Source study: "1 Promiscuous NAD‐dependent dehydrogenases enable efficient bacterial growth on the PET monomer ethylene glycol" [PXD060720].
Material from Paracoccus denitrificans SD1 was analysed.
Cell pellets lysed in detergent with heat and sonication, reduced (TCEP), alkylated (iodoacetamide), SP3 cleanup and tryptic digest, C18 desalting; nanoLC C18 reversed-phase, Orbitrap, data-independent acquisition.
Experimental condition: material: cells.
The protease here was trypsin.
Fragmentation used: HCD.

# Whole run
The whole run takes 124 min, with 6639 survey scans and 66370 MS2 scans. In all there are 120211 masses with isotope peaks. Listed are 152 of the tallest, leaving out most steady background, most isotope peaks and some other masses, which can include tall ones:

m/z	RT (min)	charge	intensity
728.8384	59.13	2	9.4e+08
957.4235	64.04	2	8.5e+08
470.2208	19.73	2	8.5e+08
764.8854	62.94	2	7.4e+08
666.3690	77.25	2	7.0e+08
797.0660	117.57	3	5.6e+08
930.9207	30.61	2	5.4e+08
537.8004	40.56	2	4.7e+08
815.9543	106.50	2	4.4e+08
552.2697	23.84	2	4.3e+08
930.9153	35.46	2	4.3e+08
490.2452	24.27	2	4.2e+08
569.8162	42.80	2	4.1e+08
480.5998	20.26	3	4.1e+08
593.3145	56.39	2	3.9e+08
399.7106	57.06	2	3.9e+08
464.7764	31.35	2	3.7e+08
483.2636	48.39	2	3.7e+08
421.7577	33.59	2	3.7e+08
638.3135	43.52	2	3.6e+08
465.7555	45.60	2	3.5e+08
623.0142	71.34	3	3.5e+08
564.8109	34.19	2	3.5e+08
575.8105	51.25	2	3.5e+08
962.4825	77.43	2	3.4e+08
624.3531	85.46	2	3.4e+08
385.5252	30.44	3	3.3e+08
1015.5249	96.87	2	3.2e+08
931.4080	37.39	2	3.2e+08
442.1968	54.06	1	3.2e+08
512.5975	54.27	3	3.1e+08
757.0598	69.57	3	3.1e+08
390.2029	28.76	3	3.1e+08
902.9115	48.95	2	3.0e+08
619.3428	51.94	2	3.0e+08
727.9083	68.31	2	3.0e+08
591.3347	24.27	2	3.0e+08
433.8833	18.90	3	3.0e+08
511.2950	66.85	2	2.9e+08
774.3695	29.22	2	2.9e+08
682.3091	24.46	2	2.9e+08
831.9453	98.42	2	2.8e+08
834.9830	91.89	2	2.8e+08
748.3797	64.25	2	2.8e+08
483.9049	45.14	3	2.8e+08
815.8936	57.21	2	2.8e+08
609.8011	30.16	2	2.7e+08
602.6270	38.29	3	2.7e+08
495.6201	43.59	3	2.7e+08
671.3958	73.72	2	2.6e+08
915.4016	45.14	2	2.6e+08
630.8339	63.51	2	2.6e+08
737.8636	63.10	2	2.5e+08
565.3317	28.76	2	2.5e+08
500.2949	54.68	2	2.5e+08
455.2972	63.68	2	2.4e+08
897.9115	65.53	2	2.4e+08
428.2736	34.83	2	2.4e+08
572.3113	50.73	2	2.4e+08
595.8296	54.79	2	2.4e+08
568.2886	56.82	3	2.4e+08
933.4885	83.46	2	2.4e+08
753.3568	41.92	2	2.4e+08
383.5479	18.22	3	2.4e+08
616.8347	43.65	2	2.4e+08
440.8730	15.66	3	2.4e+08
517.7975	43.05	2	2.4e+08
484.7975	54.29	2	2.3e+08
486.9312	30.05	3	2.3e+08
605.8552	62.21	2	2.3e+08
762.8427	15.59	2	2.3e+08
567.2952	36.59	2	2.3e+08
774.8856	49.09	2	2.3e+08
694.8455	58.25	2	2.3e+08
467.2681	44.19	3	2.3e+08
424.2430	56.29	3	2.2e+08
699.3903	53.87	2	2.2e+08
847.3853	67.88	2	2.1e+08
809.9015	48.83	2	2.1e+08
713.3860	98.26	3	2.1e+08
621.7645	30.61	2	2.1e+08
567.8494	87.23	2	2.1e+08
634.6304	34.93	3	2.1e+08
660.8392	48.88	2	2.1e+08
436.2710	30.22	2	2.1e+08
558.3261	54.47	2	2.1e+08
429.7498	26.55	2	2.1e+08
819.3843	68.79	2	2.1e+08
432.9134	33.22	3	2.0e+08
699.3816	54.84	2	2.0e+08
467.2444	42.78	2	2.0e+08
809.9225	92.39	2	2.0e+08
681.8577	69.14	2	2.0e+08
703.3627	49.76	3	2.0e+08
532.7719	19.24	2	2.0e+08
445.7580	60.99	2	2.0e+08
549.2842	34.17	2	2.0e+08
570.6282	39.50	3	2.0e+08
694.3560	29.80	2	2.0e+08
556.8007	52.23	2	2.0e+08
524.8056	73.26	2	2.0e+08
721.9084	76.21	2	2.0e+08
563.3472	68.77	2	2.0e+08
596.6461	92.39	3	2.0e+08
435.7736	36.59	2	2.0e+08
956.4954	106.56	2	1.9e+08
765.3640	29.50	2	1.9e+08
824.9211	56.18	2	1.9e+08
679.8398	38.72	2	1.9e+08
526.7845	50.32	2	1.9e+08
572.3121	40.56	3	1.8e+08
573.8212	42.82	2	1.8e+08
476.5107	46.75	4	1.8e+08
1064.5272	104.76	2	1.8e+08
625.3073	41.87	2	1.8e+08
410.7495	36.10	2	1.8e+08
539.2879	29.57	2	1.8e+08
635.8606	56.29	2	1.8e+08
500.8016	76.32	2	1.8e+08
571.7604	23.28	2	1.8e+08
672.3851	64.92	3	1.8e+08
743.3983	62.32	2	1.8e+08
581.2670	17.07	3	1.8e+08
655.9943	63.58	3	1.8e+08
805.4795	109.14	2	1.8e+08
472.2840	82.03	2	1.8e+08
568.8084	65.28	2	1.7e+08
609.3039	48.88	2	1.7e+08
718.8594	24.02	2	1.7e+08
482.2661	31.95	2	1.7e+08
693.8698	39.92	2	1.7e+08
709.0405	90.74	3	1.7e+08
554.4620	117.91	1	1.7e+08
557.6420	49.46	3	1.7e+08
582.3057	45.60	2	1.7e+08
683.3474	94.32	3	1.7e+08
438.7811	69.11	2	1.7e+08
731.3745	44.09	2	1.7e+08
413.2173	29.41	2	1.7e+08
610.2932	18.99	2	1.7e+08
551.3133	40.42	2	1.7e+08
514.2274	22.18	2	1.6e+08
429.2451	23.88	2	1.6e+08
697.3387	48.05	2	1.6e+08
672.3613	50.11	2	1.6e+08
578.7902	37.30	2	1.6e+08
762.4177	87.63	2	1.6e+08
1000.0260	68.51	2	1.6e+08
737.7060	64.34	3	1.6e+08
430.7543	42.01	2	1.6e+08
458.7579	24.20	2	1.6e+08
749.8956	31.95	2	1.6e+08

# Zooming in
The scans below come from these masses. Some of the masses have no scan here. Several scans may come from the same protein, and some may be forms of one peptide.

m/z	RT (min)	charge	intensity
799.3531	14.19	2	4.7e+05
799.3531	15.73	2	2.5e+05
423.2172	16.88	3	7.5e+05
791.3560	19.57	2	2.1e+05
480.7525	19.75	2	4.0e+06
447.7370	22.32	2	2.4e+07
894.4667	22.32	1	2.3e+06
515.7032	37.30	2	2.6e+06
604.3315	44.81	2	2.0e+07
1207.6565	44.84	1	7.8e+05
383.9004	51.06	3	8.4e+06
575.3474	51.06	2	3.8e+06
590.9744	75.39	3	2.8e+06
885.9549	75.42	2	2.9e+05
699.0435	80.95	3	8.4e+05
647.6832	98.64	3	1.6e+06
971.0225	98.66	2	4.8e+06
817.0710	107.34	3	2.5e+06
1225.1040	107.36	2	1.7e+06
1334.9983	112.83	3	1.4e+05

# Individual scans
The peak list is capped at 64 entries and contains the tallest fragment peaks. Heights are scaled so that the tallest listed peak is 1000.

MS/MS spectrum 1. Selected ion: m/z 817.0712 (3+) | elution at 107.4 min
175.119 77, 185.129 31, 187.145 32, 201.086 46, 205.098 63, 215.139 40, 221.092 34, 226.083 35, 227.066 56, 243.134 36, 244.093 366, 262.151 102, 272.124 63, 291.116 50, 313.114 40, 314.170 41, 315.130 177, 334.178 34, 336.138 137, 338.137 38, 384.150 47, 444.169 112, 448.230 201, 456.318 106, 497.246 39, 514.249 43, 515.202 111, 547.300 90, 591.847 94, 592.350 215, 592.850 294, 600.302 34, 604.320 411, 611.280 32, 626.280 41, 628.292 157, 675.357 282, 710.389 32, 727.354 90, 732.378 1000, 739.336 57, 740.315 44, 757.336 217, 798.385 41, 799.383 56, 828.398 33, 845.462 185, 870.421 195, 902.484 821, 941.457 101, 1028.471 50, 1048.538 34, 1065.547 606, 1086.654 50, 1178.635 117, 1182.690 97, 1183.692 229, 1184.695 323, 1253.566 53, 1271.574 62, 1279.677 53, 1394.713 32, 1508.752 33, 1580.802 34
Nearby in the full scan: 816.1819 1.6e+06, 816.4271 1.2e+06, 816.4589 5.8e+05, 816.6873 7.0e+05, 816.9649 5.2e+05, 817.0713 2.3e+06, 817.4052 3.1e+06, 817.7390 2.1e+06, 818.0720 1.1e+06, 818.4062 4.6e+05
Labelled peaks: 175.12 -> y1, 185.13 -> internal AL, 187.15 -> internal TL-CO, 201.09 -> internal AE, 215.14 -> internal TL, 221.09 -> internal YG, 226.08 -> b2-H2O, 227.07 -> b2-NH3, 243.13 -> internal LE, 244.09 -> b2, 262.15 -> y2, 272.12 -> internal AEA, 314.17 -> internal EAL, 315.13 -> b3, 334.18 -> internal LYG, 444.17 -> b4, 448.23 -> y3, 547.30 -> y4, 600.30 -> a6, 604.32 -> y5, 628.29 -> b6, 675.36 -> y6, 732.38 -> y7, 740.32 -> b7-NH3, 757.34 -> b7, 845.46 -> y8, 870.42 -> b8, 902.48 -> y9, 941.46 -> b9, 1065.55 -> y10, 1178.64 -> y11, 1253.57 -> b12-H2O, 1271.57 -> b12, 1279.68 -> y12, 1394.71 -> y13, 1508.75 -> y14
Leading candidate: DQAEALEIANDTLYGLGAGVWSR
ID confidence: 0.99
Protein: Aldehyde dehydrogenase (adh, A1B4L2)

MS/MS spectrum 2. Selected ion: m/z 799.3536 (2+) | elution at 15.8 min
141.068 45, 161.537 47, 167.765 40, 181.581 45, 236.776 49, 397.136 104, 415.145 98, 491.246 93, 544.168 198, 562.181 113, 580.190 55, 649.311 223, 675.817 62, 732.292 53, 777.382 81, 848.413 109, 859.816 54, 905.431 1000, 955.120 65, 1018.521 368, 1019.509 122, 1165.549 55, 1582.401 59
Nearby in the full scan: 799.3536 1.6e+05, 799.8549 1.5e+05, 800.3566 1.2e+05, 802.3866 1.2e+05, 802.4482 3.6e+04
Labelled peaks: 415.15 -> b4-H2O, 491.25 -> y4, 562.18 -> b5-H2O, 580.19 -> b5, 649.31 -> y6, 732.29 -> b7-H2O, 777.38 -> y7, 848.41 -> y8, 905.43 -> y9, 1018.52 -> y10, 1165.55 -> y11
Leading candidate: ESDTM(ox)IGAQASSEQK
ID confidence: 0.99
Protein: Aldehyde dehydrogenase (adh, A1B4L2)

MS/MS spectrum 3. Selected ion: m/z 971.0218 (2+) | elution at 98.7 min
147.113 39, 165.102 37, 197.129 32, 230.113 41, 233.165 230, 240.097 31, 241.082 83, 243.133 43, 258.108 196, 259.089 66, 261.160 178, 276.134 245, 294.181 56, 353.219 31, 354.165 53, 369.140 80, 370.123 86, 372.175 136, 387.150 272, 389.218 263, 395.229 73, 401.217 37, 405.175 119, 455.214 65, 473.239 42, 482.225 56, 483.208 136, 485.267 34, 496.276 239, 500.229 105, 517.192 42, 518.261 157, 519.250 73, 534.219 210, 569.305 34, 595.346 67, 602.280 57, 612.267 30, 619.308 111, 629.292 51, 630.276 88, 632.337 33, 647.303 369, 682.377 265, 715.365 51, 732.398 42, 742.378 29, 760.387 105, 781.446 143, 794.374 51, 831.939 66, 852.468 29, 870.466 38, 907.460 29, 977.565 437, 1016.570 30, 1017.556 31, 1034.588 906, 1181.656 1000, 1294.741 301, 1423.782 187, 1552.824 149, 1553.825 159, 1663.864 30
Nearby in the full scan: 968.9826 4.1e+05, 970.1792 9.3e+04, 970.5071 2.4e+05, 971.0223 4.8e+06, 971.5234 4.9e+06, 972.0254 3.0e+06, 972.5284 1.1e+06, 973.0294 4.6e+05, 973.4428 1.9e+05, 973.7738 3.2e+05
Labelled peaks: 147.11 -> y1, 197.13 -> internal PV, 230.11 -> internal QE-CO, 233.17 -> a2, 240.10 -> internal QE-H2O, 243.13 -> internal EI, 258.11 -> internal QE, 261.16 -> b2, 276.13 -> internal FQ, 294.18 -> y2, 353.22 -> internal GPVV, 354.17 -> internal EEI-H2O, 369.14 -> internal QEE-H2O, 372.18 -> internal EEI, 387.15 -> internal QEE, 389.22 -> b3, 395.23 -> y3, 401.22 -> internal FGPV, 405.18 -> internal FQE, 496.28 -> y4, 518.26 -> b4, 534.22 -> internal FQEE, 595.35 -> y5, 619.31 -> a5, 629.29 -> b5-H2O, 630.28 -> b5-NH3, 647.30 -> b5, 682.38 -> y6, 742.38 -> b6-H2O, 760.39 -> b6, 781.45 -> y7, 831.94 -> y15-H2O++, 907.46 -> b7, 977.57 -> y9, 1016.57 -> y10-H2O, 1017.56 -> y10-NH3, 1034.59 -> y10, 1181.66 -> y11, 1294.74 -> y12, 1423.78 -> y13, 1552.82 -> y14, 1553.83 -> y14 13C, 1663.86 -> y15-NH3
Leading candidate: IFQEEIFGPVVSVTTFK
ID confidence: 0.99
Protein: Aldehyde dehydrogenase (adh, A1B4L2)

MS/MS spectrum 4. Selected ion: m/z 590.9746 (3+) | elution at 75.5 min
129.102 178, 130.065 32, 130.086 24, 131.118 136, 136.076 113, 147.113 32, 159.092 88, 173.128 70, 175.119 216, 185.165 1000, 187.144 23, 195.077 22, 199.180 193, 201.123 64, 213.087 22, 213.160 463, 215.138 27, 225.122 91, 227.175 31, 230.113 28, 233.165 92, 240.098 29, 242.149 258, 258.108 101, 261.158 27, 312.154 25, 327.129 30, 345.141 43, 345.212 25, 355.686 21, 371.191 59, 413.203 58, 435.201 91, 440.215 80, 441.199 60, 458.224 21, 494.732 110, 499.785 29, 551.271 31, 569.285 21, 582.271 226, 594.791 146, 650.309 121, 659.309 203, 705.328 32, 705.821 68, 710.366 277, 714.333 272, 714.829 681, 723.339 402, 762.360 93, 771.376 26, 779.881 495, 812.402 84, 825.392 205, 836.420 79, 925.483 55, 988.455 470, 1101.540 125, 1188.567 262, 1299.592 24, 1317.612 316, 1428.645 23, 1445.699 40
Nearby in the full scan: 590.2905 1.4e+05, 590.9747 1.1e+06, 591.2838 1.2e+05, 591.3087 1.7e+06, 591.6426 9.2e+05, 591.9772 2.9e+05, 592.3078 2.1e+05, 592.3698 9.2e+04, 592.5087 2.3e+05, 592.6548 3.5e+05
Labelled peaks: 136.08 -> Imm-Y, 173.13 -> internal SI-CO, 175.12 -> y1, 185.17 -> a2, 199.18 -> internal LI-CO, 201.12 -> internal SI, 213.16 -> b2, 227.18 -> internal LI, 230.11 -> internal QE-CO, 240.10 -> internal QE-H2O, 242.15 -> internal IQ, 258.11 -> internal QE, 327.13 -> internal QES-H2O, 345.14 -> internal QES, 355.69 -> y5++, 371.19 -> internal IQE, 413.20 -> y6++, 435.20 -> y3, 458.22 -> internal IQES, 494.73 -> y7++, 551.27 -> y8++, 582.27 -> y4, 594.79 -> y9++, 650.31 -> y10-H2O++, 659.31 -> y10++, 710.37 -> y5, 714.33 -> y11-H2O++, 714.83 -> y11-NH3++, 723.34 -> y11++, 771.38 -> y12-NH3++, 779.88 -> y12++, 825.39 -> y6, 836.42 -> y13++, 988.46 -> y7, 1101.54 -> y8, 1188.57 -> y9, 1299.59 -> y10-H2O, 1317.61 -> y10, 1428.65 -> y11-NH3
Leading candidate: VLIQESIYDKFMER
ID confidence: 0.99
Protein: Aldehyde dehydrogenase (adh, A1B4L2)

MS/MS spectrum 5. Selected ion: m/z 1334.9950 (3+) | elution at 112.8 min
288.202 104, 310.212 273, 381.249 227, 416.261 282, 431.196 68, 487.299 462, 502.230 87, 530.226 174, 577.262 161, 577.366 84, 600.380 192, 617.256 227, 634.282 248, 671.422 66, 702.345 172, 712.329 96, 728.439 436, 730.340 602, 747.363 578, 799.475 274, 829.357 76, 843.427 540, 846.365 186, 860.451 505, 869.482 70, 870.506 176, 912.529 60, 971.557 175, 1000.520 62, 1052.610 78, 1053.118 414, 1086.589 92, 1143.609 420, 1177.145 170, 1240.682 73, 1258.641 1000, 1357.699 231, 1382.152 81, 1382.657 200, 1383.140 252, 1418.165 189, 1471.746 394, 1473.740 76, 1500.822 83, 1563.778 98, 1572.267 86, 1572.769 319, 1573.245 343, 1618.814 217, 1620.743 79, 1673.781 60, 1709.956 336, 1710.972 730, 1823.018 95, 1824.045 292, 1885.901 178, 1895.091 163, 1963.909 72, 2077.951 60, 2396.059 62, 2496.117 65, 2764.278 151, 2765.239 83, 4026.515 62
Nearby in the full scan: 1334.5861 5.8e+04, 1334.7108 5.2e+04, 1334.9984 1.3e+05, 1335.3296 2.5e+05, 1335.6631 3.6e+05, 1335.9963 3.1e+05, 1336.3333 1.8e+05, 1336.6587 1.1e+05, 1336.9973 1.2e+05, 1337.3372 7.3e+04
Labelled peaks: none
Leading candidate: unidentified

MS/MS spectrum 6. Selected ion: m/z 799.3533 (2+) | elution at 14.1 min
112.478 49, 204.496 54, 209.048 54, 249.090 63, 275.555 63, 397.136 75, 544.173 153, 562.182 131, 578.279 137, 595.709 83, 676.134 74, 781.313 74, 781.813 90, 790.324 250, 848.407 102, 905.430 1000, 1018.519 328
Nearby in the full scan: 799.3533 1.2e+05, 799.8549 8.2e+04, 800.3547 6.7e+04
The same precursor as scan 2, but 2 min earlier. Recurring here: scan 2's y8, y9 and y10.
Labelled peaks: 249.09 -> internal TM(ox), 562.18 -> b5-H2O, 578.28 -> y5, 848.41 -> y8, 905.43 -> y9, 1018.52 -> y10
Leading candidate: ESDTM(ox)IGAQASSEQK
ID confidence: 0.90
Protein: Aldehyde dehydrogenase (adh, A1B4L2)

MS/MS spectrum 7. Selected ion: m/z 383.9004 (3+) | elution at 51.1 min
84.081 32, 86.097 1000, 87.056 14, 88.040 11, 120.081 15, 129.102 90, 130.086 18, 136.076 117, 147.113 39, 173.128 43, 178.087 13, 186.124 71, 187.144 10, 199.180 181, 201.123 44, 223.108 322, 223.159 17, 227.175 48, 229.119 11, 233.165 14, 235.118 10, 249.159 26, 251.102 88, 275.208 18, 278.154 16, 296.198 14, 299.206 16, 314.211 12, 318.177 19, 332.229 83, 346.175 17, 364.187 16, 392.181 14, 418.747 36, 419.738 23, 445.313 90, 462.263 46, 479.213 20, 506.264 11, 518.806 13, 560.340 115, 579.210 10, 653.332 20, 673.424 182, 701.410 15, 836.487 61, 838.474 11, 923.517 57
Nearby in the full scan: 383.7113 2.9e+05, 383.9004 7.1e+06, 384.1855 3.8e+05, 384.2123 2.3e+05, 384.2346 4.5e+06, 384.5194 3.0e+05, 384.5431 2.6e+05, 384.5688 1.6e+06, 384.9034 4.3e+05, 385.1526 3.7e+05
Labelled peaks: 84.08 -> Imm-K-NH3, 86.10 -> Imm-L/I, 88.04 -> Imm-D, 129.10 -> y1-H2O, 130.09 -> y1-NH3, 136.08 -> Imm-Y, 147.11 -> y1, 173.13 -> internal LS-CO, 186.12 -> internal GK, 199.18 -> a2, 201.12 -> internal LS, 223.11 -> internal SY-CO, 223.16 -> y4++, 227.18 -> b2, 229.12 -> internal LD, 251.10 -> internal SY, 275.21 -> y2, 296.20 -> b3-H2O, 299.21 -> internal IGK, 314.21 -> b3, 332.23 -> y3, 346.18 -> internal LSY-H2O, 364.19 -> internal LSY, 392.18 -> internal YLD, 418.75 -> y7++, 445.31 -> y4, 462.26 -> y8++, 479.21 -> internal SYLD, 518.81 -> y9++, 560.34 -> y5, 673.42 -> y6, 836.49 -> y7, 923.52 -> y8
Leading candidate: ILSYLDIGKK
ID confidence: 0.99
Protein: Aldehyde dehydrogenase (adh, A1B4L2)

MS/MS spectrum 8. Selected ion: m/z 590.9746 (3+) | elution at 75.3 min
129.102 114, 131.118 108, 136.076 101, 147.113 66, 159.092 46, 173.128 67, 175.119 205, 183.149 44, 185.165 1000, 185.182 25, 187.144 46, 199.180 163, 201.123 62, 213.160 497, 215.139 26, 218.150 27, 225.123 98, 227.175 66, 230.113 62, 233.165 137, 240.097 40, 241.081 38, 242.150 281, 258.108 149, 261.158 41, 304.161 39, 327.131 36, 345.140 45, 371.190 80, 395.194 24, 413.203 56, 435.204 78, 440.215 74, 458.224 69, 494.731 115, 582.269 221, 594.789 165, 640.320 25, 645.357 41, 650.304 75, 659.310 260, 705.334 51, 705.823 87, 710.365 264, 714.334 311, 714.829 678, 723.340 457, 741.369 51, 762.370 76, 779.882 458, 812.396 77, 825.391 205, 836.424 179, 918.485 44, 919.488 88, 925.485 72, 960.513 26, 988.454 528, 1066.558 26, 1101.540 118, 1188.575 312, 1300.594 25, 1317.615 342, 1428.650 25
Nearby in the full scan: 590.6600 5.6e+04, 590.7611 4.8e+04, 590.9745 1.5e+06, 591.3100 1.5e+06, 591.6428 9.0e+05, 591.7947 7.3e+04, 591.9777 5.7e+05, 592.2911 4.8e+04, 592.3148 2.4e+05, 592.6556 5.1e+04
Same precursor as scan 4 and at about the same time. Recurring here: scan 4's y8, y9, y9++, y10, y10++, y11++, y12++ and y13++.
Labelled peaks: 136.08 -> Imm-Y, 173.13 -> internal SI-CO, 175.12 -> y1, 185.17 -> a2, 199.18 -> internal LI-CO, 201.12 -> internal SI, 213.16 -> b2, 227.18 -> internal LI, 230.11 -> internal QE-CO, 240.10 -> internal QE-H2O, 242.15 -> internal IQ, 258.11 -> internal QE, 304.16 -> y2, 327.13 -> internal QES-H2O, 345.14 -> internal QES, 371.19 -> internal IQE, 413.20 -> y6++, 435.20 -> y3, 458.22 -> internal IQES, 494.73 -> y7++, 582.27 -> y4, 594.79 -> y9++, 650.30 -> y10-H2O++, 659.31 -> y10++, 710.37 -> y5, 714.33 -> y11-H2O++, 714.83 -> y11-NH3++, 723.34 -> y11++, 779.88 -> y12++, 825.39 -> y6, 836.42 -> y13++, 988.45 -> y7, 1101.54 -> y8, 1188.58 -> y9, 1300.59 -> y10-NH3, 1317.62 -> y10, 1428.65 -> y11-NH3
Leading candidate: VLIQESIYDKFMER
ID confidence: 0.99
Protein: Aldehyde dehydrogenase (adh, A1B4L2)

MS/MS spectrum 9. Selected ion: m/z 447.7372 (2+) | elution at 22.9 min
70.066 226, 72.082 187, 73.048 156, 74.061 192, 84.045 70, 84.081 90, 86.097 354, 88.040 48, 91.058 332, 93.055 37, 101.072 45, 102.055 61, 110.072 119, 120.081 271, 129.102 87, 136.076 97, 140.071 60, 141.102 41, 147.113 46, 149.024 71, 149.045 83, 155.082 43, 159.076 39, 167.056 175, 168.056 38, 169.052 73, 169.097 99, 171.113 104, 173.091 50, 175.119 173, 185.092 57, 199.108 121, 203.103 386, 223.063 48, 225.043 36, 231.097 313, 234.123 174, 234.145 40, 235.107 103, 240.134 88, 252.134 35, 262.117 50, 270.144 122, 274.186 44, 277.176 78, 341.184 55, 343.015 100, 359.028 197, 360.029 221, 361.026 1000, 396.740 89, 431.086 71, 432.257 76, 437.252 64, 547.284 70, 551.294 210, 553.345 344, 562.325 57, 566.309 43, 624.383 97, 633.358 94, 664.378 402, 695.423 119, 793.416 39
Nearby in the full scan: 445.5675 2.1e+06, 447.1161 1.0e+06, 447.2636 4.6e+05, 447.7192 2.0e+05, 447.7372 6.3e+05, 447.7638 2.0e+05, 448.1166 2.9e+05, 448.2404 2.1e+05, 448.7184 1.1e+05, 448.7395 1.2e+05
Labelled peaks: 72.08 -> Imm-V, 74.06 -> a1, 84.05 -> Imm-E-H2O, 86.10 -> Imm-L/I, 102.06 -> Imm-E, 136.08 -> Imm-Y, 175.12 -> y1, 203.10 -> a2, 231.10 -> b2, 274.19 -> y2, 437.25 -> y3, 551.29 -> y4, 664.38 -> y5, 793.42 -> y6
Leading candidate: TEINYVR
ID confidence: 0.99
Protein: Uncharacterized protein (Pden_4302, A1BA22)

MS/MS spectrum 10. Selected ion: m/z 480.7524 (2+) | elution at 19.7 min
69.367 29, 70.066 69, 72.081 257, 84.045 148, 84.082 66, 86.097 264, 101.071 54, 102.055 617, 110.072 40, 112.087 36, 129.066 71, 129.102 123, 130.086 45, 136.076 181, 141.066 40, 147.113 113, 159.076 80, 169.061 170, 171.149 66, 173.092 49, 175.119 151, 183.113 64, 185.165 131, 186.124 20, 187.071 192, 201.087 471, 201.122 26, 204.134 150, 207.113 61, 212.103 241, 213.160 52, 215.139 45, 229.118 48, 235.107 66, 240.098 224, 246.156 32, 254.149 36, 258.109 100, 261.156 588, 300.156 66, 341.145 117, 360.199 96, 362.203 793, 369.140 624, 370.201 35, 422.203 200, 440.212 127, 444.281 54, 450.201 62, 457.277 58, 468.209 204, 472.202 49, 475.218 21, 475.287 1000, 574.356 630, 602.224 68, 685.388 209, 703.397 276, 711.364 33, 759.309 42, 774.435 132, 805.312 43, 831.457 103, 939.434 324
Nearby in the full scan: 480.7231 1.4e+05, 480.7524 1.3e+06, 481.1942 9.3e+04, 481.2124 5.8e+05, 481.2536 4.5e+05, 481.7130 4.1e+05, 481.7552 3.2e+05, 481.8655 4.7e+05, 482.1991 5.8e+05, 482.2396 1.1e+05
Labelled peaks: 72.08 -> Imm-V, 84.05 -> Imm-E-H2O, 84.08 -> Imm-K-NH3, 86.10 -> Imm-L/I, 101.07 -> internal GA-CO, 102.06 -> a1, 129.07 -> internal GA, 129.10 -> y1-H2O, 130.09 -> y1-NH3, 147.11 -> y1, 159.08 -> a2, 169.06 -> b2-H2O, 173.09 -> internal AE-CO, 185.17 -> internal VL-CO, 186.12 -> y2-H2O, 187.07 -> b2, 201.09 -> internal AE, 201.12 -> internal EV-CO, 204.13 -> y2, 213.16 -> internal VL, 215.14 -> internal LT, 229.12 -> internal EV, 240.10 -> b3-H2O, 258.11 -> b3, 261.16 -> y3, 300.16 -> internal AEV, 362.20 -> y4, 369.14 -> b4-H2O, 457.28 -> y5-H2O, 468.21 -> b5-H2O, 475.29 -> y5, 574.36 -> y6, 685.39 -> y7-H2O, 703.40 -> y7, 774.44 -> y8, 831.46 -> y9
Leading candidate: EGAEVLTGGK
ID confidence: 0.99
Protein: Aldehyde dehydrogenase (adh, A1B4L2)

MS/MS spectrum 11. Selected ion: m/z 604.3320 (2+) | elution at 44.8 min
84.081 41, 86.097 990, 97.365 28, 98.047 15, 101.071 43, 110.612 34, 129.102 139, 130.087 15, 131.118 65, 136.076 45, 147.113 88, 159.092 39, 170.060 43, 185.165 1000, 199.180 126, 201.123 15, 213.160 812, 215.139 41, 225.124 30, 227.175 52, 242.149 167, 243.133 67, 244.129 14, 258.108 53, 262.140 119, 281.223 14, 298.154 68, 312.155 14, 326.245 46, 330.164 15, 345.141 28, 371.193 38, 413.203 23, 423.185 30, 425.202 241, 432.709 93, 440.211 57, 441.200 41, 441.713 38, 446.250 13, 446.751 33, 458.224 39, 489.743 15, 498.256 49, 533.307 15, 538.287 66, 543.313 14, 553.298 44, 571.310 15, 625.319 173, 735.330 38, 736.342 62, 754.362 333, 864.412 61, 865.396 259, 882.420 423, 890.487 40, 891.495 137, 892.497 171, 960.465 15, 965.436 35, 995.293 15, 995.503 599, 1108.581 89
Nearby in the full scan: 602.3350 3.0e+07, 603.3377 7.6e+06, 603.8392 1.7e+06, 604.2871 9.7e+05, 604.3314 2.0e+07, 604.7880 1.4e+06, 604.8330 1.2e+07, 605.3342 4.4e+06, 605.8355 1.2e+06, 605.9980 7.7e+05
Relative to scan 4, this peptide measures about 563.25 Da lighter. Recurring here: scan 4's b2. Moved by the same mass: that scan's y5 to 147.11 (y1 here), y6 to 262.14 (y2 here), y7 to 425.20 (y3 here), y8 to 538.29 (y4 here), y9 to 625.32 (y5 here).
Labelled peaks: 84.08 -> Imm-K-NH3, 86.10 -> Imm-L/I, 101.07 -> Imm-Q, 129.10 -> y1-H2O, 130.09 -> y1-NH3, 136.08 -> Imm-Y, 147.11 -> y1, 185.17 -> a2, 199.18 -> internal LI-CO, 201.12 -> internal SI, 213.16 -> b2, 227.18 -> internal LI, 242.15 -> internal IQ, 244.13 -> y2-H2O, 258.11 -> internal QE, 262.14 -> y2, 312.16 -> internal ESI-H2O, 326.25 -> b3, 330.16 -> internal ESI, 345.14 -> internal QES, 371.19 -> internal IQE, 425.20 -> y3, 432.71 -> y7-H2O++, 441.71 -> y7++, 458.22 -> internal IQES, 489.74 -> y8-NH3++, 498.26 -> y8++, 538.29 -> y4, 625.32 -> y5, 754.36 -> y6, 864.41 -> y7-H2O, 865.40 -> y7-NH3, 882.42 -> y7, 995.50 -> y8, 1108.58 -> y9
Leading candidate: VLIQESIYDK
ID confidence: 0.99
Protein: Aldehyde dehydrogenase (adh, A1B4L2)

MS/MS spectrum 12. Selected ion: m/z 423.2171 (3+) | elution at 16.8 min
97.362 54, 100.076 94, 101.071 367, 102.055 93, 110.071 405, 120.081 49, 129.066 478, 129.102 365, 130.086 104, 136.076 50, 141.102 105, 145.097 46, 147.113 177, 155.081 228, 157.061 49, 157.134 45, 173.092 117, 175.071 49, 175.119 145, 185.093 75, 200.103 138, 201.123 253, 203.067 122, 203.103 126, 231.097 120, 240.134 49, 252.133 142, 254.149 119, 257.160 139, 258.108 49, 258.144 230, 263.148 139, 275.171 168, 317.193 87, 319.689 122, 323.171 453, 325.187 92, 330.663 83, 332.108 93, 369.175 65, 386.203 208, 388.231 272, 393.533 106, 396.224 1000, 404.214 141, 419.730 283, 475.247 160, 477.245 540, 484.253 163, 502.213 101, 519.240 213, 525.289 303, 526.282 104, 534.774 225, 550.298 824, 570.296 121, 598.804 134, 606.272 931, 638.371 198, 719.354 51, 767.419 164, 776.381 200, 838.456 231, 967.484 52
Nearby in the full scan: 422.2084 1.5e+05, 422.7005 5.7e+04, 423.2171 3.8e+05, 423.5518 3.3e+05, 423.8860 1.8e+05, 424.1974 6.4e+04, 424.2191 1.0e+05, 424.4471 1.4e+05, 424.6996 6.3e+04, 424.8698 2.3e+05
Labelled peaks: 101.07 -> a2, 102.06 -> Imm-E, 110.07 -> Imm-H, 129.07 -> b2, 175.12 -> y1, 200.10 -> b3, 263.15 -> y5++, 317.19 -> y3, 319.69 -> y6++, 388.23 -> y4, 419.73 -> y8++, 475.25 -> y9-H2O++, 484.25 -> y9++, 525.29 -> y5, 534.77 -> y10++, 570.30 -> y11++, 598.80 -> y12++, 638.37 -> y6, 767.42 -> y7, 838.46 -> y8, 967.48 -> y9
Leading candidate: AGATEAELHAAAR
ID confidence: 0.99
Protein: ABC transporter related protein (Pden_1493, A1B249)

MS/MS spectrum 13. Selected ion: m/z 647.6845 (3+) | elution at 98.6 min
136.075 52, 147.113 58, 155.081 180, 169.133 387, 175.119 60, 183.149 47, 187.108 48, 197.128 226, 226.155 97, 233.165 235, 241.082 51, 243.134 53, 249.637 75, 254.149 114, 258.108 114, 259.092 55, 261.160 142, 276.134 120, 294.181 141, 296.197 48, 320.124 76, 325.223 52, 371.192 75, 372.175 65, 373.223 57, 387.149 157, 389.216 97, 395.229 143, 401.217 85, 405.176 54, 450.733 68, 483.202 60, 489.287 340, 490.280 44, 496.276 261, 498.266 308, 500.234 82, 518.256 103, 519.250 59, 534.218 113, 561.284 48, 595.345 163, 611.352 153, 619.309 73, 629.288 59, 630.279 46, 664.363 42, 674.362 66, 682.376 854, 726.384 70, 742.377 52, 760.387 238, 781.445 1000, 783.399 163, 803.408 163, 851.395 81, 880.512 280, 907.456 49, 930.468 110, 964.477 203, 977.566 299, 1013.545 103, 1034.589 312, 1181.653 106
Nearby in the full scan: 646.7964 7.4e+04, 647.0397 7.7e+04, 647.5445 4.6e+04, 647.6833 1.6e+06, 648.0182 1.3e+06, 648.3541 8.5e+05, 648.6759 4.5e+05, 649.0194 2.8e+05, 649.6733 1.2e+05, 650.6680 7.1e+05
Same neutral mass as scan 3, in a different charge state and at about the same time. Shared peaks include scan 3's y3, y4, y5, y6, y7, y9, y10 and y11.
Labelled peaks: 147.11 -> y1, 155.08 -> internal GP, 169.13 -> internal PV-CO, 187.11 -> internal VS, 197.13 -> internal PV, 233.17 -> a2, 241.08 -> internal EE-H2O, 243.13 -> internal EI, 254.15 -> internal GPV, 258.11 -> internal QE, 259.09 -> internal EE, 261.16 -> b2, 276.13 -> internal FQ, 294.18 -> y2, 296.20 -> internal PVV, 372.18 -> internal EEI, 387.15 -> internal QEE, 389.22 -> b3, 395.23 -> y3, 405.18 -> internal FQE, 489.29 -> y9++, 496.28 -> y4, 500.23 -> internal QEEI, 518.26 -> b4, 534.22 -> internal FQEE, 595.35 -> y5, 629.29 -> b5-H2O, 630.28 -> b5-NH3, 664.36 -> y6-H2O, 682.38 -> y6, 742.38 -> b6-H2O, 760.39 -> b6, 781.45 -> y7, 880.51 -> y8, 907.46 -> b7, 964.48 -> b8, 977.57 -> y9, 1034.59 -> y10, 1181.65 -> y11
Leading candidate: IFQEEIFGPVVSVTTFK
ID confidence: 0.99
Protein: Aldehyde dehydrogenase (adh, A1B4L2)
Probable second peptide in the scan: LYHFLEPLFGDLPPER (3+), giving 175.12 -> y1, 401.22 -> y3, 498.27 -> y4, 561.28 -> b4, 611.35 -> y5, 674.36 -> b5, 783.40 -> y7, 803.41 -> b6, 930.47 -> y8, 1013.55 -> b8

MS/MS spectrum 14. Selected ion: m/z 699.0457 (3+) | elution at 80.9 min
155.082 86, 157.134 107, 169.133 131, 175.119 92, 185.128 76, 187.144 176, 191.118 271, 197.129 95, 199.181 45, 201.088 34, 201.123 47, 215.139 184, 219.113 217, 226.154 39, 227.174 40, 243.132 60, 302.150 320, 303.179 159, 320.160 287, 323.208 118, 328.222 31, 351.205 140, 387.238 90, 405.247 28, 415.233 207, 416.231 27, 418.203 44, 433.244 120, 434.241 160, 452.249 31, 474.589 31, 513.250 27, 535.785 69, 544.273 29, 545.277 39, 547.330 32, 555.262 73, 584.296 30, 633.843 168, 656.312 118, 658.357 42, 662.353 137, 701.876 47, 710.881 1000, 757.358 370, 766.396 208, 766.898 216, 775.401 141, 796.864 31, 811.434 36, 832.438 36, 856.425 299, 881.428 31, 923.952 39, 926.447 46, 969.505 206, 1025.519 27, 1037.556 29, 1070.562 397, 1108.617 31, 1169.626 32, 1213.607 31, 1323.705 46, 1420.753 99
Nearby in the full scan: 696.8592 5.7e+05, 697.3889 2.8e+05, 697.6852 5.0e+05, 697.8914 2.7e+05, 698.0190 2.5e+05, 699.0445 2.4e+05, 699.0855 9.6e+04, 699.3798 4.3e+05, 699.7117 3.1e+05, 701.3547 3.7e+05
Labelled peaks: 155.08 -> internal PG, 169.13 -> internal PV-CO, 175.12 -> y1, 187.14 -> internal TL-CO, 191.12 -> a2, 197.13 -> internal PV, 199.18 -> internal LI-CO, 201.12 -> internal VT, 215.14 -> internal TL, 219.11 -> b2, 227.17 -> internal LI, 243.13 -> internal IE, 302.15 -> b3-H2O, 303.18 -> y3, 320.16 -> b3, 328.22 -> internal TLI, 351.21 -> internal PGPV, 405.25 -> a4, 415.23 -> b4-H2O, 418.20 -> y4, 433.24 -> b4, 452.25 -> internal PGPVT, 535.79 -> y10++, 555.26 -> y5, 633.84 -> y12++, 656.31 -> y6, 662.35 -> y13++, 701.88 -> y14-H2O++, 710.88 -> y14++, 757.36 -> y7, 766.40 -> y15-H2O++, 766.90 -> y15-H2O++ 13C, 775.40 -> y15++, 811.43 -> b8-H2O, 856.43 -> y8, 969.51 -> y9, 1070.56 -> y10, 1169.63 -> y11, 1323.71 -> y13, 1420.75 -> y14
Leading candidate: AFTLIEPGPVTLVTTHDGAR
ID confidence: 0.99
Protein: Flavin reductase domain protein, FMN-binding protein (Pden_1062, A1B0X7)

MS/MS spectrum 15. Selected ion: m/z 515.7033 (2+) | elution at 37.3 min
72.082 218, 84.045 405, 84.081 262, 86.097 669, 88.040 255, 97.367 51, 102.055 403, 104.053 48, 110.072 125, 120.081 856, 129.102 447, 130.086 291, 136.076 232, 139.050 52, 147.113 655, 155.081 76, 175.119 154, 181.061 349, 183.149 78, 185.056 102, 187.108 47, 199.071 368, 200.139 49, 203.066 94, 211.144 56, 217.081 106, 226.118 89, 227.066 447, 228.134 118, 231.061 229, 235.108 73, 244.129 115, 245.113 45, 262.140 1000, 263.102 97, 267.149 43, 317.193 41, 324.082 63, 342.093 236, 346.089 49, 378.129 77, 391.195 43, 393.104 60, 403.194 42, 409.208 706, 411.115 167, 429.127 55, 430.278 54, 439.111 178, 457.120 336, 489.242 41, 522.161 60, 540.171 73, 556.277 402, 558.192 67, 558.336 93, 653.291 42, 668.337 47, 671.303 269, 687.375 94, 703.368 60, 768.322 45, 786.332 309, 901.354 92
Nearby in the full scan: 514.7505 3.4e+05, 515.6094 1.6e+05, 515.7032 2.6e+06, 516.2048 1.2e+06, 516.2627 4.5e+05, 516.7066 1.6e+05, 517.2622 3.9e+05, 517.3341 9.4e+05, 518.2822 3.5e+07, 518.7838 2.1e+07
Labelled peaks: 84.05 -> Imm-E-H2O, 84.08 -> Imm-K-NH3, 88.04 -> Imm-D, 102.06 -> a1, 120.08 -> Imm-F, 129.10 -> y1-H2O, 130.09 -> y1-NH3, 147.11 -> y1, 203.07 -> internal DD-CO, 217.08 -> a2, 227.07 -> b2-H2O, 231.06 -> internal DD, 235.11 -> internal DF-CO, 244.13 -> y2-H2O, 245.11 -> y2-NH3, 262.14 -> y2, 263.10 -> internal DF, 342.09 -> b3-H2O, 346.09 -> internal DDD, 378.13 -> internal DDF, 391.20 -> y3-H2O, 409.21 -> y3, 457.12 -> b4-H2O, 556.28 -> y4, 653.29 -> y5-H2O, 671.30 -> y5, 768.32 -> y6-H2O, 786.33 -> y6, 901.35 -> y7
Leading candidate: EDDDFFDK
ID confidence: 0.99
Protein: Aldehyde dehydrogenase (adh, A1B4L2)

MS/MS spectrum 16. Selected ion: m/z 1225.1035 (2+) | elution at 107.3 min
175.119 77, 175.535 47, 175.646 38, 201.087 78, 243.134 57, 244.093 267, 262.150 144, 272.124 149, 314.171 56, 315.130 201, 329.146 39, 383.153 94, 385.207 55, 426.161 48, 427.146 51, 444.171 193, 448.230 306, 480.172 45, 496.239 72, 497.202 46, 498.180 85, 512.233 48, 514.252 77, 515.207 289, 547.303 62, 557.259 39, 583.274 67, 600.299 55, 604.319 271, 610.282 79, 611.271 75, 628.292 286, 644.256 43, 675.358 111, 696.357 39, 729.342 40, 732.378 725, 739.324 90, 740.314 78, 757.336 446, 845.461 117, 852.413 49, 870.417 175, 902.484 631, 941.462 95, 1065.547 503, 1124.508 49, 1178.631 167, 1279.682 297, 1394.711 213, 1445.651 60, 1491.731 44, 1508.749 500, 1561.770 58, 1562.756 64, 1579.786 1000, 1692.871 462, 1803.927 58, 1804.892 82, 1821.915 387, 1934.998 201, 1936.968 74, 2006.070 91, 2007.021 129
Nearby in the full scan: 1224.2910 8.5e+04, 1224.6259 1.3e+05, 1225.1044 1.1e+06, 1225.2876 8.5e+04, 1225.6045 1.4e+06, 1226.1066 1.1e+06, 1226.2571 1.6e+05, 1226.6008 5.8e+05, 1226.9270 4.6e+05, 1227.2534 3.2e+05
Same neutral mass as scan 1, at another charge and at about the same time. Shared peaks include scan 1's y7, y8, y9, y10, y11, y12, y13 and y14.
Labelled peaks: 175.12 -> y1, 201.09 -> internal AE, 243.13 -> internal LE, 244.09 -> b2, 262.15 -> y2, 272.12 -> internal AEA, 314.17 -> internal EAL, 315.13 -> b3, 329.15 -> internal QAE, 385.21 -> internal AEAL, 426.16 -> b4-H2O, 427.15 -> b4-NH3, 444.17 -> b4, 448.23 -> y3, 497.20 -> b5-H2O, 498.18 -> b5-NH3, 515.21 -> b5, 547.30 -> y4, 600.30 -> a6, 604.32 -> y5, 610.28 -> b6-H2O, 611.27 -> b6-NH3, 628.29 -> b6, 675.36 -> y6, 729.34 -> a7, 732.38 -> y7, 739.32 -> b7-H2O, 740.31 -> b7-NH3, 757.34 -> b7, 845.46 -> y8, 852.41 -> b8-H2O, 870.42 -> b8, 902.48 -> y9, 941.46 -> b9, 1065.55 -> y10, 1178.63 -> y11, 1279.68 -> y12, 1394.71 -> y13, 1491.73 -> y14-NH3, 1508.75 -> y14, 1561.77 -> y15-H2O, 1562.76 -> y15-NH3, 1579.79 -> y15, 1692.87 -> y16, 1804.89 -> y17-NH3, 1821.92 -> y17, 1935.00 -> y18
Leading candidate: DQAEALEIANDTLYGLGAGVWSR
ID confidence: 0.99
Protein: Aldehyde dehydrogenase (adh, A1B4L2)

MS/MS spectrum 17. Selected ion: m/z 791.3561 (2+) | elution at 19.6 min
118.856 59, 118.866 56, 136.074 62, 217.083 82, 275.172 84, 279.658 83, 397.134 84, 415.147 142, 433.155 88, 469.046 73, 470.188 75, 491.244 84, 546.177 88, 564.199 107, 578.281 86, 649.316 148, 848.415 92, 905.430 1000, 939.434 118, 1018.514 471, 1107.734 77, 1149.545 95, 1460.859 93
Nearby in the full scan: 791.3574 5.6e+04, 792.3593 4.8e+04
Against scan 6, this peptide measures about 15.99 Da lighter. The peaks in common include that scan's y5, y8, y9 and y10.
Labelled peaks: 217.08 -> b2, 275.17 -> y2, 415.15 -> b4-H2O, 433.16 -> b4, 491.24 -> y4, 546.18 -> b5-H2O, 564.20 -> b5, 578.28 -> y5, 649.32 -> y6, 848.42 -> y8, 905.43 -> y9, 1018.51 -> y10, 1149.55 -> y11
Leading candidate: ESDTMIGAQASSEQK
ID confidence: 0.99
Protein: Aldehyde dehydrogenase (adh, A1B4L2)

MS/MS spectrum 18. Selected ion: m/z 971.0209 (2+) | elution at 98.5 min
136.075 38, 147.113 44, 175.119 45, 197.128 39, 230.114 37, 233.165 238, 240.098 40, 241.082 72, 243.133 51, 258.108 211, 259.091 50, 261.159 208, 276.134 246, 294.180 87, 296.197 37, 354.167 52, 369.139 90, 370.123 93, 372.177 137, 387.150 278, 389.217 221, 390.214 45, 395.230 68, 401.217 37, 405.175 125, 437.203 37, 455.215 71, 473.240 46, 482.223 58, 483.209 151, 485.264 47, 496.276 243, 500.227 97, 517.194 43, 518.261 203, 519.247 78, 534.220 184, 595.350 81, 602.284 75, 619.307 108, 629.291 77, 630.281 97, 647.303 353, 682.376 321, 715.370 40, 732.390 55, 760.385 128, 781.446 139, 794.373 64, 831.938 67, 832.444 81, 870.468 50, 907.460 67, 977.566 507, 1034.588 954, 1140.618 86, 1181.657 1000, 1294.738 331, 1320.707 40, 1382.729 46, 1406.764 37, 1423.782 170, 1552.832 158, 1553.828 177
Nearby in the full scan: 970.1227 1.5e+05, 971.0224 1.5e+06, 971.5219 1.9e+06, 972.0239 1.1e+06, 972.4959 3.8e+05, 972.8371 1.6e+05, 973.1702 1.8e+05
Same precursor as scan 3 and at about the same time. Recurring here: that scan's y6, y7, y9, y10, y11, y12, y13 and y14.
Labelled peaks: 147.11 -> y1, 197.13 -> internal PV, 230.11 -> internal QE-CO, 233.17 -> a2, 240.10 -> internal QE-H2O, 241.08 -> internal EE-H2O, 243.13 -> internal EI, 258.11 -> internal QE, 259.09 -> internal EE, 261.16 -> b2, 276.13 -> internal FQ, 294.18 -> y2, 296.20 -> internal PVV, 354.17 -> internal EEI-H2O, 369.14 -> internal QEE-H2O, 372.18 -> internal EEI, 387.15 -> internal QEE, 389.22 -> b3, 395.23 -> y3, 401.22 -> internal FGPV, 405.18 -> internal FQE, 496.28 -> y4, 518.26 -> b4, 519.25 -> internal EEIF, 534.22 -> internal FQEE, 595.35 -> y5, 619.31 -> a5, 629.29 -> b5-H2O, 630.28 -> b5-NH3, 647.30 -> b5, 682.38 -> y6, 732.39 -> a6, 760.39 -> b6, 781.45 -> y7, 831.94 -> y15-H2O++, 832.44 -> y15-H2O++ 13C, 907.46 -> b7, 977.57 -> y9, 1034.59 -> y10, 1181.66 -> y11, 1294.74 -> y12, 1406.76 -> y13-NH3, 1423.78 -> y13, 1552.83 -> y14, 1553.83 -> y14 13C
Leading candidate: IFQEEIFGPVVSVTTFK
ID confidence: 0.99
Protein: Aldehyde dehydrogenase (adh, A1B4L2)

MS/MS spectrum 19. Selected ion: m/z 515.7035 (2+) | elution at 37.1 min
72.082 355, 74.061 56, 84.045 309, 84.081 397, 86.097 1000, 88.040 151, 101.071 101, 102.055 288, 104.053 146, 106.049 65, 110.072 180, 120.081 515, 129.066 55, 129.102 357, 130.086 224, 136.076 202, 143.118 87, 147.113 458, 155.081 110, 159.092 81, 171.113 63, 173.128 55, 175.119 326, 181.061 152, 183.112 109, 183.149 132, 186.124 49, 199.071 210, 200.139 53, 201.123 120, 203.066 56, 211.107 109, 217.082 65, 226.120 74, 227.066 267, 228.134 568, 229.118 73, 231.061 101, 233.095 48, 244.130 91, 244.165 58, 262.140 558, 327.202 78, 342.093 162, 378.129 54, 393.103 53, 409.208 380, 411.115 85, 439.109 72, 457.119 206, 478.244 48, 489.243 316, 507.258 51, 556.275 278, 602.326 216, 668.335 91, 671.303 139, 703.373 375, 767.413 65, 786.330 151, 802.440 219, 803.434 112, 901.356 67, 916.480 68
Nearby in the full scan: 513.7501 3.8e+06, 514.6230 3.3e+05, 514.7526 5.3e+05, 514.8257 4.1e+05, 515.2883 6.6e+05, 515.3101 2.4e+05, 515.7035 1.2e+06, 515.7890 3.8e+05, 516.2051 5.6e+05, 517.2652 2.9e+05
Same precursor as scan 15 and at about the same time. Recurring here: scan 15's y1, y2, y3, y4, y5, y6 and y7.
Labelled peaks: 84.05 -> Imm-E-H2O, 84.08 -> Imm-K-NH3, 88.04 -> Imm-D, 102.06 -> a1, 120.08 -> Imm-F, 129.10 -> y1-H2O, 130.09 -> y1-NH3, 147.11 -> y1, 217.08 -> a2, 227.07 -> b2-H2O, 244.13 -> y2-H2O, 262.14 -> y2, 342.09 -> b3-H2O, 378.13 -> internal DDF, 409.21 -> y3, 457.12 -> b4-H2O, 556.28 -> y4, 671.30 -> y5, 786.33 -> y6, 901.36 -> y7
Leading candidate: EDDDFFDK
ID confidence: 0.99
Protein: Aldehyde dehydrogenase (adh, A1B4L2)

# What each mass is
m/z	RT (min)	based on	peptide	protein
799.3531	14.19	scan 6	ESDTM(ox)IGAQASSEQK	adh
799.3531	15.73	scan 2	ESDTM(ox)IGAQASSEQK	adh
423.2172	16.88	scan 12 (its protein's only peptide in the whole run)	AGATEAELHAAAR	ABC transporter related protein (A1B249) (rests on one peptide)
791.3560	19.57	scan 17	ESDTMIGAQASSEQK	adh
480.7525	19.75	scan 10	EGAEVLTGGK	adh
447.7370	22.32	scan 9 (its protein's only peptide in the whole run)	TEINYVR	Uncharacterized protein (A1BA22) (rests on one peptide)
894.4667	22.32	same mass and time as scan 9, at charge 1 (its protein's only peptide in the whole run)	TEINYVR	Uncharacterized protein (A1BA22) (rests on one peptide)
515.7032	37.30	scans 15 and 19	EDDDFFDK	adh
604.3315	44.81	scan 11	VLIQESIYDK	adh
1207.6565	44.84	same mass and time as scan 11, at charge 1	VLIQESIYDK	adh
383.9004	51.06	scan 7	ILSYLDIGKK	adh
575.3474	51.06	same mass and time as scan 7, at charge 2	ILSYLDIGKK	adh
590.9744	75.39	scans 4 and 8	VLIQESIYDKFMER	adh
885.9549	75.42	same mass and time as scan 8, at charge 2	VLIQESIYDKFMER	adh
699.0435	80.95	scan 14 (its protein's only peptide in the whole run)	AFTLIEPGPVTLVTTHDGAR	Flavin reductase domain protein, FMN-binding protein (A1B0X7) (rests on one peptide)
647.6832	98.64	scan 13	IFQEEIFGPVVSVTTFK	adh
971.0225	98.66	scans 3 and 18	IFQEEIFGPVVSVTTFK	adh
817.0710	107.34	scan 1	DQAEALEIANDTLYGLGAGVWSR	adh
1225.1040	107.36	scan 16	DQAEALEIANDTLYGLGAGVWSR	adh
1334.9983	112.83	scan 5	unknown	-

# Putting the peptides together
- Scans 1, 2, 3, 4, 6, 7, 8, 10, 11, 13, 15, 16, 17, 18 and 19: 8 peptides of Aldehyde dehydrogenase (adh, A1B4L2). These scans cover residues 280-287, 309-322, 337-351, 354-373 and 400-439 of its 508 residues.